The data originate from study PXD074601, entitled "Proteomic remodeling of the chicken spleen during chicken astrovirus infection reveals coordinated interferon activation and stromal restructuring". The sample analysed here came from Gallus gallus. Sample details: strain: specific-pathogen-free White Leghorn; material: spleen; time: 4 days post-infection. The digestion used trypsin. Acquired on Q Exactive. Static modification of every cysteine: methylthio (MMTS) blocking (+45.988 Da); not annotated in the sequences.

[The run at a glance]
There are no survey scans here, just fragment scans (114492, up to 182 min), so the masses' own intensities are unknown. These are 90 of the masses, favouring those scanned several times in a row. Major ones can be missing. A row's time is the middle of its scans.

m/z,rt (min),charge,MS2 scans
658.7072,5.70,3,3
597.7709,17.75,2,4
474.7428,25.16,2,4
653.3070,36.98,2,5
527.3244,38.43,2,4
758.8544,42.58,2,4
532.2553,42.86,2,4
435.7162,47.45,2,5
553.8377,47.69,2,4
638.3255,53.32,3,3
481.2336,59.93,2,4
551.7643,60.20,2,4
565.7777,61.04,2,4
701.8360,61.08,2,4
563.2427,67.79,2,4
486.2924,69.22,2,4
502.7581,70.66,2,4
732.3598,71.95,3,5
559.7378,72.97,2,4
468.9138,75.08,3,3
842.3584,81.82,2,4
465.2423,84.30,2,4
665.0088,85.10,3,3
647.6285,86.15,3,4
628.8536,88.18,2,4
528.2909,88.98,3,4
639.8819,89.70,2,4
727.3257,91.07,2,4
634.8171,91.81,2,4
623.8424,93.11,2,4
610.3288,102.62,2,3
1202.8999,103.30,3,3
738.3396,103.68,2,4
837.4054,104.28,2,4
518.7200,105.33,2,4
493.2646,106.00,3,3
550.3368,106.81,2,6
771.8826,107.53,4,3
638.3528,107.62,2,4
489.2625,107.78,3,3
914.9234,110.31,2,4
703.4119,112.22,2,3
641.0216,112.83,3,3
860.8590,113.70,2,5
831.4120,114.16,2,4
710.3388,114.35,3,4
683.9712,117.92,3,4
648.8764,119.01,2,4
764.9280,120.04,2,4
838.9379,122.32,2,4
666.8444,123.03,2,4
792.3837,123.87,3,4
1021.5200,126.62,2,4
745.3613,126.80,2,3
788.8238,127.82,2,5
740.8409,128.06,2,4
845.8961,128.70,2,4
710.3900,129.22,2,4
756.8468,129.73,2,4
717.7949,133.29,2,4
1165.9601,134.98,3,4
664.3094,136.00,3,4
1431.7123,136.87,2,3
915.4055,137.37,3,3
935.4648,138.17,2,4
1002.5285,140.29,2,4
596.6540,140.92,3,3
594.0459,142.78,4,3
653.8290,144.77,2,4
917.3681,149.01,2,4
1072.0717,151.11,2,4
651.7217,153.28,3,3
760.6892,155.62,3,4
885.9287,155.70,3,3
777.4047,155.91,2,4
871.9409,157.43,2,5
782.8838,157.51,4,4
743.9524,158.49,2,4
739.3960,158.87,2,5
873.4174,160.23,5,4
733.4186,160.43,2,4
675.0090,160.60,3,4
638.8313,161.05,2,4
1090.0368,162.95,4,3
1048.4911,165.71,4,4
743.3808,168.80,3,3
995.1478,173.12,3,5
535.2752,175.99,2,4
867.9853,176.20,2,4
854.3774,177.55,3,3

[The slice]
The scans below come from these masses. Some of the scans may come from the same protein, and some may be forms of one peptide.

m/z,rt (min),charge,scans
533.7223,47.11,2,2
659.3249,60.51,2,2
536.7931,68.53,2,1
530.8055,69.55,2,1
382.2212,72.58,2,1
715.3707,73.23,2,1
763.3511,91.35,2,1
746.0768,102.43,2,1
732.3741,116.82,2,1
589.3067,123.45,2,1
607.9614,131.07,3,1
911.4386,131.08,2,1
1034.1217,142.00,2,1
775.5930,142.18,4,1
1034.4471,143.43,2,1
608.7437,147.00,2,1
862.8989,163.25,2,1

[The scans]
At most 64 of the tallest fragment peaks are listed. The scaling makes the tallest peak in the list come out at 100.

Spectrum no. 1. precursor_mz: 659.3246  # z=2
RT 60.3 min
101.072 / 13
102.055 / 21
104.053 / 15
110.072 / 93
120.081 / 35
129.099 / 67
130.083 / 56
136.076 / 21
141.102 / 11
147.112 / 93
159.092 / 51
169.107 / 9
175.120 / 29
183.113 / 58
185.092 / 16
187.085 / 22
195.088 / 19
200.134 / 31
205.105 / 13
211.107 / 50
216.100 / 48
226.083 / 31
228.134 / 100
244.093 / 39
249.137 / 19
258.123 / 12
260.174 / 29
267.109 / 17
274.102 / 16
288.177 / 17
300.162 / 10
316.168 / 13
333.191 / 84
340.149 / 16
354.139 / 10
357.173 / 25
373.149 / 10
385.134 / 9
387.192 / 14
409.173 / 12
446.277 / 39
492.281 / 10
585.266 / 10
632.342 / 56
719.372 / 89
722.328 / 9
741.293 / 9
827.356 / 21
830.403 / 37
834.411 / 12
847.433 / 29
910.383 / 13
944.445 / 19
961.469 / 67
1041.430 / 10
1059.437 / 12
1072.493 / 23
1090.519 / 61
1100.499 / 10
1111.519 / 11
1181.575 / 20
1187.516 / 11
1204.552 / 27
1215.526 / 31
Ions assigned: immonium Q at 101.072; immonium E at 102.055; y1+ at 147.112; immonium W at 159.092; b2-NH3+ at 211.107; NE-H2O internal at 226.083; b2+ at 228.134; NE internal at 244.093; SGE internal at 274.102; y2-NH3+ at 316.168; y2+ at 333.191; b3-NH3+ at 340.149; b3+ at 357.173; y3+ at 446.277; y5+ at 632.342; y6+ at 719.372; y7-NH3+ at 830.403; y7+ at 847.433; y8-NH3+ at 944.445; y8+ at 961.469; y9-H2O+ at 1072.493; y9+ at 1090.519; y10-NH3+ at 1187.516; y10+ at 1204.552
Proposed peptides:
- LNENQSGELWK - near certain, 99%
Probably co-isolated: HGDSTTLDTMLK, 2+, precursor 659.82. Ions: b2+ at 195.088; y4+ at 492.281; b8+ at 827.356; b10+ at 1059.437; y11+ at 1181.575

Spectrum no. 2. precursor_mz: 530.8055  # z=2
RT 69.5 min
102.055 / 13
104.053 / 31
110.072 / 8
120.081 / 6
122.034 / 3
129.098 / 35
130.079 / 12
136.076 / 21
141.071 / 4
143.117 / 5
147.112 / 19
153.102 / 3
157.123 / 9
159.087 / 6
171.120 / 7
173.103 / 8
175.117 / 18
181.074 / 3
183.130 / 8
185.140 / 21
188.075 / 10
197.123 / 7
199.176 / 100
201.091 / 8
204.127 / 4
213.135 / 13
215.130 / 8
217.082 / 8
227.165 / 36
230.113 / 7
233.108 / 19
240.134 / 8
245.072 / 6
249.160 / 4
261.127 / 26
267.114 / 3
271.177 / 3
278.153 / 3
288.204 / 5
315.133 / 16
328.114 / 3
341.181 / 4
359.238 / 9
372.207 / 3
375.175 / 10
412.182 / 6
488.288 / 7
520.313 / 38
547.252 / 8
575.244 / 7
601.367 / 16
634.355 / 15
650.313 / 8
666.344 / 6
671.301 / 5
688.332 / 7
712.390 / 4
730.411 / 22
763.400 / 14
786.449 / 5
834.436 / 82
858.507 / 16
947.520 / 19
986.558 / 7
Ions assigned: immonium E at 102.055; immonium Y at 136.076; y1+ at 147.112; AENP internal at 412.182; y4+ at 520.313; y5+ at 634.355; y6+ at 763.400; y7+ at 834.436; y8+ at 947.520
Proposed peptides:
- LLAENPYIK - near certain, 99%
Probably co-isolated: MEDETQKELEALR, 3+, precursor 531.26. Ions: y1+ at 175.117; y2+ at 288.204; y3+ at 359.238; y5+ at 601.367; y6+ at 730.411; y7+ at 858.507; y8+ at 986.558

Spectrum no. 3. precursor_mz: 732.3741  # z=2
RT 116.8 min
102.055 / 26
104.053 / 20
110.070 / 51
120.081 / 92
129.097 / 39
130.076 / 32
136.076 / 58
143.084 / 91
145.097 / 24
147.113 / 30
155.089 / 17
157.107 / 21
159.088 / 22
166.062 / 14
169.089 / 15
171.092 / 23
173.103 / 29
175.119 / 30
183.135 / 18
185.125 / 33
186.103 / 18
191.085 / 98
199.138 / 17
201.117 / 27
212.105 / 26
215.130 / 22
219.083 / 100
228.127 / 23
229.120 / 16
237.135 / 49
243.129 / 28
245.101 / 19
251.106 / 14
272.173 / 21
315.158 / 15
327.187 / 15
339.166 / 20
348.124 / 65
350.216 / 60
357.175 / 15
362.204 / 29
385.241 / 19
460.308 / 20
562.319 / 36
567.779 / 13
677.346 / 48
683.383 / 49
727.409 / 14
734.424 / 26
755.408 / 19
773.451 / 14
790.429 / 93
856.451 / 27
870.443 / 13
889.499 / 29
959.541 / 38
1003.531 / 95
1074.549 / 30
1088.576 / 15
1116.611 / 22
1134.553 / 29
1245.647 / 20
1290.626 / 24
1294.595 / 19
Ions assigned: immonium E at 102.055; immonium M at 104.053; y1+ at 147.113; a2+ at 191.085; b2+ at 219.083; ELN-H2O internal at 339.166; b3+ at 348.124; ELN internal at 357.175; y3+ at 362.204; y5+ at 562.319; y6+ at 677.346; y7+ at 790.429; y8+ at 889.499; y9+ at 1003.531; y10+ at 1116.611; y11+ at 1245.647
Proposed peptides:
- SMELNVLDSLNTK - near certain, 99%

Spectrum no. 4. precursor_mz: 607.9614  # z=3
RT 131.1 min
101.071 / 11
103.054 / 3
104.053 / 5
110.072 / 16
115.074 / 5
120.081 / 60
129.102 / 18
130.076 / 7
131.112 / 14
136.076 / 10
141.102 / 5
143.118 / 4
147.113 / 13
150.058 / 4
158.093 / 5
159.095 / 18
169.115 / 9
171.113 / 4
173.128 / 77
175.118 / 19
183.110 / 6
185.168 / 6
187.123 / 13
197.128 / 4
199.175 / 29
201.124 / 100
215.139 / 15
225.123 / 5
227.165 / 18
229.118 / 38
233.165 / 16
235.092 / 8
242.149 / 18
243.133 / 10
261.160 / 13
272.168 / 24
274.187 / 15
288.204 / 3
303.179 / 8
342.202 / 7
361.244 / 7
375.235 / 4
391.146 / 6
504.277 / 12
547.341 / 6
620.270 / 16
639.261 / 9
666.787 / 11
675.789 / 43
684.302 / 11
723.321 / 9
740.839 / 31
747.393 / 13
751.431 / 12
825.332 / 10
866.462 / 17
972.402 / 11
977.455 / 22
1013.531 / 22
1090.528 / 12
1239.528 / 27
Ions assigned: immonium Q at 101.071; y1-NH3+ at 158.093; y1+ at 175.118; a2+ at 201.124; b2+ at 229.118; y2+ at 288.204; b3+ at 342.202; y3+ at 375.235; LQC internal at 391.146; y4+ at 504.277; y10++ at 620.270; y11-NH3++ at 675.789; y11++ at 684.302; y12++ at 740.839; y6+ at 747.393; y8+ at 977.455; y9+ at 1090.528; y10+ at 1239.528
Proposed peptides:
- DLILQCLDDKDESIR - near certain, 99%

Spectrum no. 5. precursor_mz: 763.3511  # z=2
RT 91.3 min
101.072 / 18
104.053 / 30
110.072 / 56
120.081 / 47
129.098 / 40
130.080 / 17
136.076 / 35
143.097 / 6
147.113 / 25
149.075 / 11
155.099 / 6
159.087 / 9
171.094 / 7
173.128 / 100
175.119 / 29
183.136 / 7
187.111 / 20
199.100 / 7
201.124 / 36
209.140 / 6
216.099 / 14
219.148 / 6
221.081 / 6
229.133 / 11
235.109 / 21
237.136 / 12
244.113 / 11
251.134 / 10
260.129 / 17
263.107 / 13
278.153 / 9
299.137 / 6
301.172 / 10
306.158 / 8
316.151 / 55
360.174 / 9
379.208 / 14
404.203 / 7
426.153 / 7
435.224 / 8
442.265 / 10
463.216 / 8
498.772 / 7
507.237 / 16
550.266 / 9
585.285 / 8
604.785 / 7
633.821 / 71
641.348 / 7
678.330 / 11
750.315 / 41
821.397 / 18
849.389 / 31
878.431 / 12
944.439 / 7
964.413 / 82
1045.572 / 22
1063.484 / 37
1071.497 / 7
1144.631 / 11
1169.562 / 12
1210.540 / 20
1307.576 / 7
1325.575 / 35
Ions assigned: immonium M at 104.053; immonium F at 120.081; a2+ at 173.128; y1+ at 175.119; b2+ at 201.124; y2+ at 306.158; b3+ at 316.151; a4+ at 435.224; b4+ at 463.216; y4+ at 507.237; y6+ at 750.315; y7+ at 849.389; y8+ at 964.413; y9+ at 1063.484; y10+ at 1210.540; y11-H2O+ at 1307.576; y11+ at 1325.575
Proposed peptides:
- SIDFVDVNESNMR - near certain, 99%

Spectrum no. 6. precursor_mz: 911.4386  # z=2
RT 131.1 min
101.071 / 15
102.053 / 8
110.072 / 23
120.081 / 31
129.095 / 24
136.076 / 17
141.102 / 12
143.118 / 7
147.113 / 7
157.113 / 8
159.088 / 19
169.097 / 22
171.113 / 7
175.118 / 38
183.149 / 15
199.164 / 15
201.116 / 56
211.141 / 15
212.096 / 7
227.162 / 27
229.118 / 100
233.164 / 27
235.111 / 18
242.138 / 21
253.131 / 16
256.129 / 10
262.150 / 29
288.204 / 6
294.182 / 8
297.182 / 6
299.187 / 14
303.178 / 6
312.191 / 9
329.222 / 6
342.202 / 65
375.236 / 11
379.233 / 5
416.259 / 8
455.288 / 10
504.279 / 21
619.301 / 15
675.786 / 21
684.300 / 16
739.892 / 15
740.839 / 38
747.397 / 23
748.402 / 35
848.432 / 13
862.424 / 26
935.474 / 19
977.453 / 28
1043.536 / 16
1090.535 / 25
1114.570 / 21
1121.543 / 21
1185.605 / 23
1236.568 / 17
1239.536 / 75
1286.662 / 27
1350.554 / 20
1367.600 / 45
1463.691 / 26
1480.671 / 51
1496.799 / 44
Same neutral mass as scan 4, at another charge and at about the same time. Recurring here: that scan's y3+, y4+, y6+, y8+, y9+, y10+, y11++ and y12++.
Ions assigned: immonium Q at 101.071; y1+ at 175.118; b2+ at 229.118; y2+ at 288.204; b3+ at 342.202; y3+ at 375.236; b4+ at 455.288; y4+ at 504.279; y5+ at 619.301; y11-NH3++ at 675.786; y11++ at 684.300; y12++ at 740.839; y6+ at 747.397; y7+ at 862.424; y8+ at 977.453; y9+ at 1090.535; y10+ at 1239.536; y11-NH3+ at 1350.554; y11+ at 1367.600; y12+ at 1480.671
Proposed peptides:
- DLILQCLDDKDESIR - near certain, 99%

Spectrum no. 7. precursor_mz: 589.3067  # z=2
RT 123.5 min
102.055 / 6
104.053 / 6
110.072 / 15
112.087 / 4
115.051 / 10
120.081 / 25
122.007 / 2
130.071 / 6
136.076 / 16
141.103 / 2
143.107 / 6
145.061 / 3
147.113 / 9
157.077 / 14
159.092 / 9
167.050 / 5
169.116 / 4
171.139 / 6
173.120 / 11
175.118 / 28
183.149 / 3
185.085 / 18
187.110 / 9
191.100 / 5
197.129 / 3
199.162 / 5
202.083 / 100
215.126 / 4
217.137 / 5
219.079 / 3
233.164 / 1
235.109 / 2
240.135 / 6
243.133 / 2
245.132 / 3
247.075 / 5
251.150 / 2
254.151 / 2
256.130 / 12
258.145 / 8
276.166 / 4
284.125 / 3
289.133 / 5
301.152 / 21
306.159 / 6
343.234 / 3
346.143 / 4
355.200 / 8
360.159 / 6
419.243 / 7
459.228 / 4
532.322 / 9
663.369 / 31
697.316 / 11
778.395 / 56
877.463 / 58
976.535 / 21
Ions assigned: immonium M at 104.053; immonium R-NH3 at 112.087; y1+ at 175.118; b2+ at 202.083; ML-CO internal at 217.137; DM-CO internal at 219.079; ML internal at 245.132; DM internal at 247.075; b3-NH3+ at 284.125; y2-NH3+ at 289.133; b3+ at 301.152; y2+ at 306.159; VDM internal at 346.143; DML internal at 360.159; y3+ at 419.243; VDML internal at 459.228; y4+ at 532.322; y5+ at 663.369; y6+ at 778.395; y7+ at 877.463; y8+ at 976.535
Proposed peptides:
- SNVVDMLIMR - near certain, 99%

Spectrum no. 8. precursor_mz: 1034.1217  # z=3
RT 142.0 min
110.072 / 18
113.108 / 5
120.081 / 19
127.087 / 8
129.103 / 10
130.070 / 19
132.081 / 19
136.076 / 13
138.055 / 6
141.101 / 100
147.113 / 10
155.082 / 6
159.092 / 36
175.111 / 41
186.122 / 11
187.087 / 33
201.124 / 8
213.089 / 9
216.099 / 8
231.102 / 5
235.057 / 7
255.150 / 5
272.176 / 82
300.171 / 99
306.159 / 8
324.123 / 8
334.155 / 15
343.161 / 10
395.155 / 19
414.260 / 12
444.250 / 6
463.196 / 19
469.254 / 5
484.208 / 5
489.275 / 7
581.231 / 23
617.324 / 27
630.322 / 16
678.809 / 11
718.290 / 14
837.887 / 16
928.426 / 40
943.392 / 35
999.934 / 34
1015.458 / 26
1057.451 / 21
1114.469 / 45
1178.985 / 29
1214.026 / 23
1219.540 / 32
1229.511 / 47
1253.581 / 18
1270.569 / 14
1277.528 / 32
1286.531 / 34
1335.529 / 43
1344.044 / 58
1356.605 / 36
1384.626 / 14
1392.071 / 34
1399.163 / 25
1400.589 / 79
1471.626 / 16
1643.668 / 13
Ions assigned: immonium H at 110.072; immonium F at 120.081; immonium W at 159.092; NT internal at 216.099; a2+ at 272.176; b2+ at 300.171; LDN internal at 343.161; y3+ at 395.155; y4+ at 581.231; y11++ at 678.809; y5+ at 718.290; y7+ at 928.426; y16++ at 943.392; y17++ at 999.934; y8+ at 1015.458; y18++ at 1057.451; y19++ at 1114.469; y20++ at 1178.985; y10+ at 1219.540; y21++ at 1229.511; y22-H2O++ at 1277.528; y22++ at 1286.531; y23-NH3++ at 1335.529; y23++ at 1344.044; y11+ at 1356.605; y24-NH3++ at 1392.071; y24++ at 1400.589; y12+ at 1471.626; y14+ at 1643.668
Proposed peptides:
- LWLDNTENDLNQGDDHGFSPLHWACR isolated at M+1 - near certain, 99%

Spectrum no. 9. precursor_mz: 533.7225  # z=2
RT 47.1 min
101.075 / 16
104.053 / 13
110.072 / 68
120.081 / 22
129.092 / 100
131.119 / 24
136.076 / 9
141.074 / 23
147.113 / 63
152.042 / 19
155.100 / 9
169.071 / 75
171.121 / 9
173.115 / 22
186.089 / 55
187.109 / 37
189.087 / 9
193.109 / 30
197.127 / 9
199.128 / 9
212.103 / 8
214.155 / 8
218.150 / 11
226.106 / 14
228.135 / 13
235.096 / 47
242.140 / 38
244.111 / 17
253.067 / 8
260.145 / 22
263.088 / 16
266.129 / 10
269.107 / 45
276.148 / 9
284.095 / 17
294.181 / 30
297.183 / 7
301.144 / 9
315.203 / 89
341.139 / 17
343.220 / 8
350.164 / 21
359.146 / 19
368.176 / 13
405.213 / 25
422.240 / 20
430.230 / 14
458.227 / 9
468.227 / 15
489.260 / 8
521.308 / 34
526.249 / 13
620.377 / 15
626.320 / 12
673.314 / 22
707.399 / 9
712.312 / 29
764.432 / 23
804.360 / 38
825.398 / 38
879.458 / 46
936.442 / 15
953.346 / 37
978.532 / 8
Ions assigned: immonium M at 104.053; y1+ at 147.113; y2+ at 218.150; a2+ at 235.096; b2+ at 263.088; y3+ at 315.203; y4+ at 430.230; y6+ at 673.314; y7+ at 804.360; y8+ at 953.346
Proposed peptides:
- ICMNEDPAK - near certain, 99%

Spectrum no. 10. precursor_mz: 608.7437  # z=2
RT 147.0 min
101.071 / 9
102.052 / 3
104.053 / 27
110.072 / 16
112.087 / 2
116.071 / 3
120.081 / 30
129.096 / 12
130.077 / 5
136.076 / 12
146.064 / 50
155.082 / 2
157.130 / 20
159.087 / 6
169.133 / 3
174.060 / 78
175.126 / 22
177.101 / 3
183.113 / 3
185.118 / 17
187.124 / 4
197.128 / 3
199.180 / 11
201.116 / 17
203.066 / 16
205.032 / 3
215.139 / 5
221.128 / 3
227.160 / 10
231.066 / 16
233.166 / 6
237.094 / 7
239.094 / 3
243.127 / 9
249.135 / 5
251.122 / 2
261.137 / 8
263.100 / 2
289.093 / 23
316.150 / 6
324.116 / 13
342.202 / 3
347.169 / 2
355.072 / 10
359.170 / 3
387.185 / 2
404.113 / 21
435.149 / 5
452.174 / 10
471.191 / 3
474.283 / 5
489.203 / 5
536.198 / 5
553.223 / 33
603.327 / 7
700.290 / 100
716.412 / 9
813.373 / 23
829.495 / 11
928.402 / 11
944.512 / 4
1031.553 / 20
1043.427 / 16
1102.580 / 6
Ions assigned: immonium Q at 101.071; immonium M at 104.053; immonium R-NH3 at 112.087; immonium F at 120.081; a1+ at 146.064; b1+ at 174.060; y2+ at 324.116; b3+ at 404.113; y3-NH3+ at 435.149; y3+ at 452.174; y4-NH3+ at 536.198; y4+ at 553.223; y5+ at 700.290; y6+ at 813.373; y7+ at 928.402; y8+ at 1043.427
Proposed peptides:
- (+42.01)-MDDIFTQCR - near certain, 99%
Probably co-isolated: LASDLLEWIR, 2+, precursor 608.34. Ions: b4+ at 387.185; y3+ at 474.283; y4+ at 603.327; y5+ at 716.412; y6+ at 829.495; y8+ at 1031.553

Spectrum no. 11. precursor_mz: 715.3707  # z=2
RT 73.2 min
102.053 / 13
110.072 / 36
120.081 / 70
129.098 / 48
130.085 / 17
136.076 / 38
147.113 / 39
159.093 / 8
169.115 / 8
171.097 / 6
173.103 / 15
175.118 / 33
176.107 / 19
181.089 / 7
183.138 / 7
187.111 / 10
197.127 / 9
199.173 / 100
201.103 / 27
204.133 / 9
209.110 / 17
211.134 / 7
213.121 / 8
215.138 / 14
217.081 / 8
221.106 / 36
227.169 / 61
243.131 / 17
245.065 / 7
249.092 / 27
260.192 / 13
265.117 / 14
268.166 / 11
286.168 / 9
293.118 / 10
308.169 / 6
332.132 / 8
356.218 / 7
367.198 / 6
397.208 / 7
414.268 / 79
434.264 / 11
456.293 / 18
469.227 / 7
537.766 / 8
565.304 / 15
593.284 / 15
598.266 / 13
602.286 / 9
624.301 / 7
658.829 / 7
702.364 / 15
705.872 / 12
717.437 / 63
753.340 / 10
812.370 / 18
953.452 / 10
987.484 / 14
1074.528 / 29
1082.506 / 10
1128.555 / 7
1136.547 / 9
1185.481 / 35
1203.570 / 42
Ions assigned: immonium H at 110.072; y1-NH3+ at 130.085; y1+ at 147.113; b3+ at 356.218; y4+ at 434.264; LHMS internal at 469.227; y10++ at 537.766; y5+ at 565.304; y11-H2O++ at 593.284; y11++ at 602.286; y12++ at 658.829; y6+ at 702.364; y9+ at 987.484; y10+ at 1074.528; y11+ at 1203.570
Proposed peptides:
- LLESGDLHMSSIK - near certain, 99%

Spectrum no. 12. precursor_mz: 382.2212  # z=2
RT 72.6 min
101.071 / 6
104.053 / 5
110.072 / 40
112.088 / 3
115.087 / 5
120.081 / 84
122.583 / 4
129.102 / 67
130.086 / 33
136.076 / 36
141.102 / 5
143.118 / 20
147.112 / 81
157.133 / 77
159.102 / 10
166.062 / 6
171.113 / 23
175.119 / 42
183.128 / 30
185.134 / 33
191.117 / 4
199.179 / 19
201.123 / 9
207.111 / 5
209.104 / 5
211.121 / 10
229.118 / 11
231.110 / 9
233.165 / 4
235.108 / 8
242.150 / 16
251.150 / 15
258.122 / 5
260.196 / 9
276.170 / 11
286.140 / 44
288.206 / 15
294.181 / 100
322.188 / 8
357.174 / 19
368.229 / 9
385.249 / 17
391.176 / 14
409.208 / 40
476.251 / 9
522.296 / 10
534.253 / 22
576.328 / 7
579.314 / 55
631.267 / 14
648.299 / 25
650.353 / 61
Ions assigned: immonium F at 120.081; y1-H2O+ at 129.102; y1-NH3+ at 130.086; GI-CO internal at 143.118; y1+ at 147.112; a2+ at 157.133; GI internal at 171.113; ID-CO internal at 201.123; ID internal at 229.118; b3+ at 242.150; y2-H2O+ at 276.170; GID internal at 286.140; y2+ at 294.181; AGID internal at 357.174; y3+ at 409.208; y4+ at 522.296; y5+ at 579.314; y6+ at 650.353
Proposed peptides:
- LAGIDFK - near certain, 99%

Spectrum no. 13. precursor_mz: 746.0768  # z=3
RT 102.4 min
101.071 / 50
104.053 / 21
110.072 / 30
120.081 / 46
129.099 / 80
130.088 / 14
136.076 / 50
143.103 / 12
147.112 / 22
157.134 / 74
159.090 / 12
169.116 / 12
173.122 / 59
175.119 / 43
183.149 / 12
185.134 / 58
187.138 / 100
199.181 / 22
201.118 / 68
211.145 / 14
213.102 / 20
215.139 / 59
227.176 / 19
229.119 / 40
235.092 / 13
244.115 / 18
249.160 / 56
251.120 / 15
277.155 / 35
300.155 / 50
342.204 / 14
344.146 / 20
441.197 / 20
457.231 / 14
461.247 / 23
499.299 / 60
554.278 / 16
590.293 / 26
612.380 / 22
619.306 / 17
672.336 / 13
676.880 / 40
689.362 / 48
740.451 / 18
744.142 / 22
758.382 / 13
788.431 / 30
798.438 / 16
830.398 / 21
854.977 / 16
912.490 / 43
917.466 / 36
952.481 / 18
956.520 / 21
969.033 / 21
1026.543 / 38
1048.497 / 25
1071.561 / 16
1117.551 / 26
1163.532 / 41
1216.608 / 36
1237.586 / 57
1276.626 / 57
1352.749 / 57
Ions assigned: immonium Q at 101.071; a2+ at 157.134; y1+ at 175.119; b3+ at 300.155; LDI internal at 342.204; DID internal at 344.146; LDID internal at 457.231; y4+ at 499.299; y5+ at 612.380; y12++ at 676.880; y14++ at 798.438; y15++ at 854.977; y16++ at 912.490; y17++ at 969.033; y18++ at 1026.543; y9+ at 1071.561; y12+ at 1352.749
Proposed peptides:
- ALDIDLDKPLADSEKLPVQR - near certain, 99%

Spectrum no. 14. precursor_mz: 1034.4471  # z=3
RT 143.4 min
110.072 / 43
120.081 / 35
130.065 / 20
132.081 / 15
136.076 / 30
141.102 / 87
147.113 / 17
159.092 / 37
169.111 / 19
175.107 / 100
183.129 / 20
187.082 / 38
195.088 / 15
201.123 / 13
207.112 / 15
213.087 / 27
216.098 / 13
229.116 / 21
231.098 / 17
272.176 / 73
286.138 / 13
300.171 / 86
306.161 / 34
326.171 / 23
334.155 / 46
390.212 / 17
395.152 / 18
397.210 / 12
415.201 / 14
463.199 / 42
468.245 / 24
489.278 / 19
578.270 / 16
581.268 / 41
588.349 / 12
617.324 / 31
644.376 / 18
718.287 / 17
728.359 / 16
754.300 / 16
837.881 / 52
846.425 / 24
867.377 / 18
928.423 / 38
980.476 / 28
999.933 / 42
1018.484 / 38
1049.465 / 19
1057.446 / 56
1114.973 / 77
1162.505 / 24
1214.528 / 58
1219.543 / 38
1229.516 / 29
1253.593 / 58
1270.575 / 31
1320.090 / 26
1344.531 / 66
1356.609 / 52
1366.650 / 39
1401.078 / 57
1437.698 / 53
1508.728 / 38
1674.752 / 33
Ions assigned: immonium H at 110.072; immonium F at 120.081; immonium W at 159.092; a2+ at 272.176; b2+ at 300.171; y3+ at 395.152; y5+ at 718.287; y7+ at 928.423; y17++ at 999.933; y18++ at 1057.446; y19++ at 1114.973; y9+ at 1162.505; y10+ at 1219.543; y23++ at 1344.531; y11+ at 1356.609; y24++ at 1401.078
Proposed peptides:
- LWLDNTEN(+0.98)DLNQGDDHGFSPLHWACR isolated at M+1 - likely, 65%
- LWLDN(+0.98)TENDLNQGDDHGFSPLHWACR isolated at M+1 - long shot, 20%

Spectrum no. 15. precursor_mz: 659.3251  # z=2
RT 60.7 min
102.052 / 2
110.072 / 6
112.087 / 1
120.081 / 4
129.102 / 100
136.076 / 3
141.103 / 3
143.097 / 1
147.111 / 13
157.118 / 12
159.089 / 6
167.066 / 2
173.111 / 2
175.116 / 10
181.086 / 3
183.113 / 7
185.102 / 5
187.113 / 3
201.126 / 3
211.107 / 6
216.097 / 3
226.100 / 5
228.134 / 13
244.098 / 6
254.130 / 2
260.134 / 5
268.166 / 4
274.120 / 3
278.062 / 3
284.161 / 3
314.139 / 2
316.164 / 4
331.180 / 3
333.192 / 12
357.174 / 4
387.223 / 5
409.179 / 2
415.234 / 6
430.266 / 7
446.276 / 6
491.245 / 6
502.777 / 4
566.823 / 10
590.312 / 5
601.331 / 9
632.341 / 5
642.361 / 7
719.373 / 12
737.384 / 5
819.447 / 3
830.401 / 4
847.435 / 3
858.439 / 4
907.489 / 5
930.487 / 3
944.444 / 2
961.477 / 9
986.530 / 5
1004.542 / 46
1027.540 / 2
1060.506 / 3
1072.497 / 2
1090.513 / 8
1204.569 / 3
Same precursor as scan 1 and at about the same time. Shared peaks include scan 1's y2+, y3+, y5+, y6+, y7+, y8+, y9+ and y10+.
Ions assigned: y1-H2O+ at 129.102; y1+ at 147.111; immonium W at 159.089; b2-NH3+ at 211.107; b2+ at 228.134; y2-NH3+ at 316.164; y2+ at 333.192; b3+ at 357.174; y3+ at 446.276; y5+ at 632.341; y6+ at 719.373; y7-NH3+ at 830.401; y7+ at 847.435; y8-NH3+ at 944.444; y8+ at 961.477; y9-H2O+ at 1072.497; y9+ at 1090.513; y10+ at 1204.569
Proposed peptides:
- LNENQSGELWK - near certain, 99%

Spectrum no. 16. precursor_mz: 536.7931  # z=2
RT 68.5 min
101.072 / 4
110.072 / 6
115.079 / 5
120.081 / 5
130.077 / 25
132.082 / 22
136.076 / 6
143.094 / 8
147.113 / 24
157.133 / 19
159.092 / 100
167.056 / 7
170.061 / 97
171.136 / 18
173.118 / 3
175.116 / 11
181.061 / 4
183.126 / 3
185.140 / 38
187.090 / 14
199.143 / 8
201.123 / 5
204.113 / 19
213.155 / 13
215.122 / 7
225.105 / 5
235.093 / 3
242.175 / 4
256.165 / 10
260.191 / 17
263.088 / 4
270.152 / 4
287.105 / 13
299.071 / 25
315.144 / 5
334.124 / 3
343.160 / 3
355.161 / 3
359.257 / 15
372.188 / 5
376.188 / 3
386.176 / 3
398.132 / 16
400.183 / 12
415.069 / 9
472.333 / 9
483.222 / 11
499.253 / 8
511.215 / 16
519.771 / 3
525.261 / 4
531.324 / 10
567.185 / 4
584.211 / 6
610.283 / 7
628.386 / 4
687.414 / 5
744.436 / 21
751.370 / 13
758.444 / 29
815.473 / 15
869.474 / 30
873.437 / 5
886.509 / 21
Ions assigned: immonium Q at 101.072; y1+ at 147.113; immonium W at 159.092; b2+ at 315.144; NDI internal at 343.160; GNDI internal at 400.183; b5-NH3+ at 584.211; y7+ at 758.444; y8-NH3+ at 869.474; y8+ at 886.509
Proposed peptides:
- WQGNDIVIK - very likely, 90%

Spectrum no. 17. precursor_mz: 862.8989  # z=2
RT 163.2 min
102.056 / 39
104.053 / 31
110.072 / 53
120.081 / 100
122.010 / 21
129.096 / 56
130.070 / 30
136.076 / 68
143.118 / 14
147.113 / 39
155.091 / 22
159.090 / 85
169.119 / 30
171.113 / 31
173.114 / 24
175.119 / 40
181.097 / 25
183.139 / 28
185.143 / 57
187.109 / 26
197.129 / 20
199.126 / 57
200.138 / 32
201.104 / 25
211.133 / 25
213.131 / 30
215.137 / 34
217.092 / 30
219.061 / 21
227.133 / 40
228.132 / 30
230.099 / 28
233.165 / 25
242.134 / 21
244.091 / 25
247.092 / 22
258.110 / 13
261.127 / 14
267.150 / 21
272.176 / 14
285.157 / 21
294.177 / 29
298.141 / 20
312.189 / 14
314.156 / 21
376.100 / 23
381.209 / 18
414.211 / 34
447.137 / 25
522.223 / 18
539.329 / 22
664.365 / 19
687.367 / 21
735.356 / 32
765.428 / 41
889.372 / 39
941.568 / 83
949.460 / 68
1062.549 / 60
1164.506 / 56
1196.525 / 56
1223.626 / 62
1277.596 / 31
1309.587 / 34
Ions assigned: immonium E at 102.056; immonium M at 104.053; a1+ at 122.010; y1+ at 147.113; y2-NH3+ at 261.127; y4+ at 522.223; y12++ at 687.367; y8+ at 949.460; y9+ at 1062.549
Proposed peptides:
- CSDPTLLSNLLDEMK - very likely, 90%

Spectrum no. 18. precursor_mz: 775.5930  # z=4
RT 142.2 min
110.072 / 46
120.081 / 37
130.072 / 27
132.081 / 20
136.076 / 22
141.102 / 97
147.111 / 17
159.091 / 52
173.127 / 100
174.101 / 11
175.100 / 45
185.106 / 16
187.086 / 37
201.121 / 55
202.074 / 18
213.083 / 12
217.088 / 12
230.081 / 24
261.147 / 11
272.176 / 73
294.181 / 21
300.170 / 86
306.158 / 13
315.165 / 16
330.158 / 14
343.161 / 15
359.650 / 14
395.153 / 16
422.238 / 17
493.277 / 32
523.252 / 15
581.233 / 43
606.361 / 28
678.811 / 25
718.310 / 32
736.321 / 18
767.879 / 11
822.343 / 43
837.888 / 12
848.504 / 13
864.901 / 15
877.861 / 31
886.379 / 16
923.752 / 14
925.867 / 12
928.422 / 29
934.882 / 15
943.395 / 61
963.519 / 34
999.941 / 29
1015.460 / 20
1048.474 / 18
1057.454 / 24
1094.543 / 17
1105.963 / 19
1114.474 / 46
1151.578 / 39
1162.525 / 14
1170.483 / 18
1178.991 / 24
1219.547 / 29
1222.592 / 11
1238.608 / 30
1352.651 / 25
Ions assigned: immonium H at 110.072; immonium F at 120.081; immonium W at 159.091; a2+ at 272.176; b2+ at 300.170; LDN internal at 343.161; y5++ at 359.650; y3+ at 395.153; y4+ at 581.233; y11++ at 678.811; y12++ at 736.321; y14++ at 822.343; y15-NH3++ at 877.861; y15++ at 886.379; y7+ at 928.422; y16-NH3++ at 934.882; y16++ at 943.395; y17++ at 999.941; y8+ at 1015.460; y18++ at 1057.454; y19-NH3++ at 1105.963; y19++ at 1114.474; y9+ at 1162.525; y20-NH3++ at 1170.483; y20++ at 1178.991; y10+ at 1219.547
Proposed peptides:
- LWLDNTENDLNQGDDHGFSPLHWACR - near certain, 99%

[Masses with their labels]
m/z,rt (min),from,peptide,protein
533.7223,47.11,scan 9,ICMNEDPAK,ILK
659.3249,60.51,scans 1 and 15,LNENQSGELWK,ILK
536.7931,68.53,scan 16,WQGNDIVIK,ILK
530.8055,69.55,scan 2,LLAENPYIK,AP3D1
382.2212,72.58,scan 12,LAGIDFK,ILK
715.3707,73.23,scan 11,LLESGDLHMSSIK,AP3D1
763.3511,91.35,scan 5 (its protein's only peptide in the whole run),SIDFVDVNESNMR,PDDC1 (rests on one peptide)
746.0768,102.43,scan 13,ALDIDLDKPLADSEKLPVQR,AP3D1
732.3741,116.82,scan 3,SMELNVLDSLNTK,AP3D1
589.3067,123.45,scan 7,SNVVDMLIMR,ILK
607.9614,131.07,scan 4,DLILQCLDDKDESIR,AP3D1
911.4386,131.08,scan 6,DLILQCLDDKDESIR,AP3D1
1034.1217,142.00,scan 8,LWLDNTENDLNQGDDHGFSPLHWACR isolated at M+1,ILK
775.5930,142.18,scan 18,LWLDNTENDLNQGDDHGFSPLHWACR,ILK
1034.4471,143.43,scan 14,LWLDNTEN(+0.98)DLNQGDDHGFSPLHWACR isolated at M+1 (uncertain),ILK
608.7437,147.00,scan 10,(+42.01)-MDDIFTQCR,ILK
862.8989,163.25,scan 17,CSDPTLLSNLLDEMK,AP3D1

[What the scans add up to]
- Scans 1, 7, 8, 9, 10, 12, 14, 15, 16 and 18: 7 peptides of Scaffold protein ILK (ILK, Q9DF58). These scans cover residues 1-9, 18-43, 47-56, 185-191, 199-209, 212-220 and 427-435 of its 452 residues.
- Scans 2, 3, 4, 6, 11, 13 and 17: 6 peptides of AP-3 complex subunit delta-1 (AP3D1, A0A8V1AAZ3). These scans cover residues 343-357, 801-820, 964-972, 1003-1015, 1101-1113 and 1173-1187 of its 1193 residues.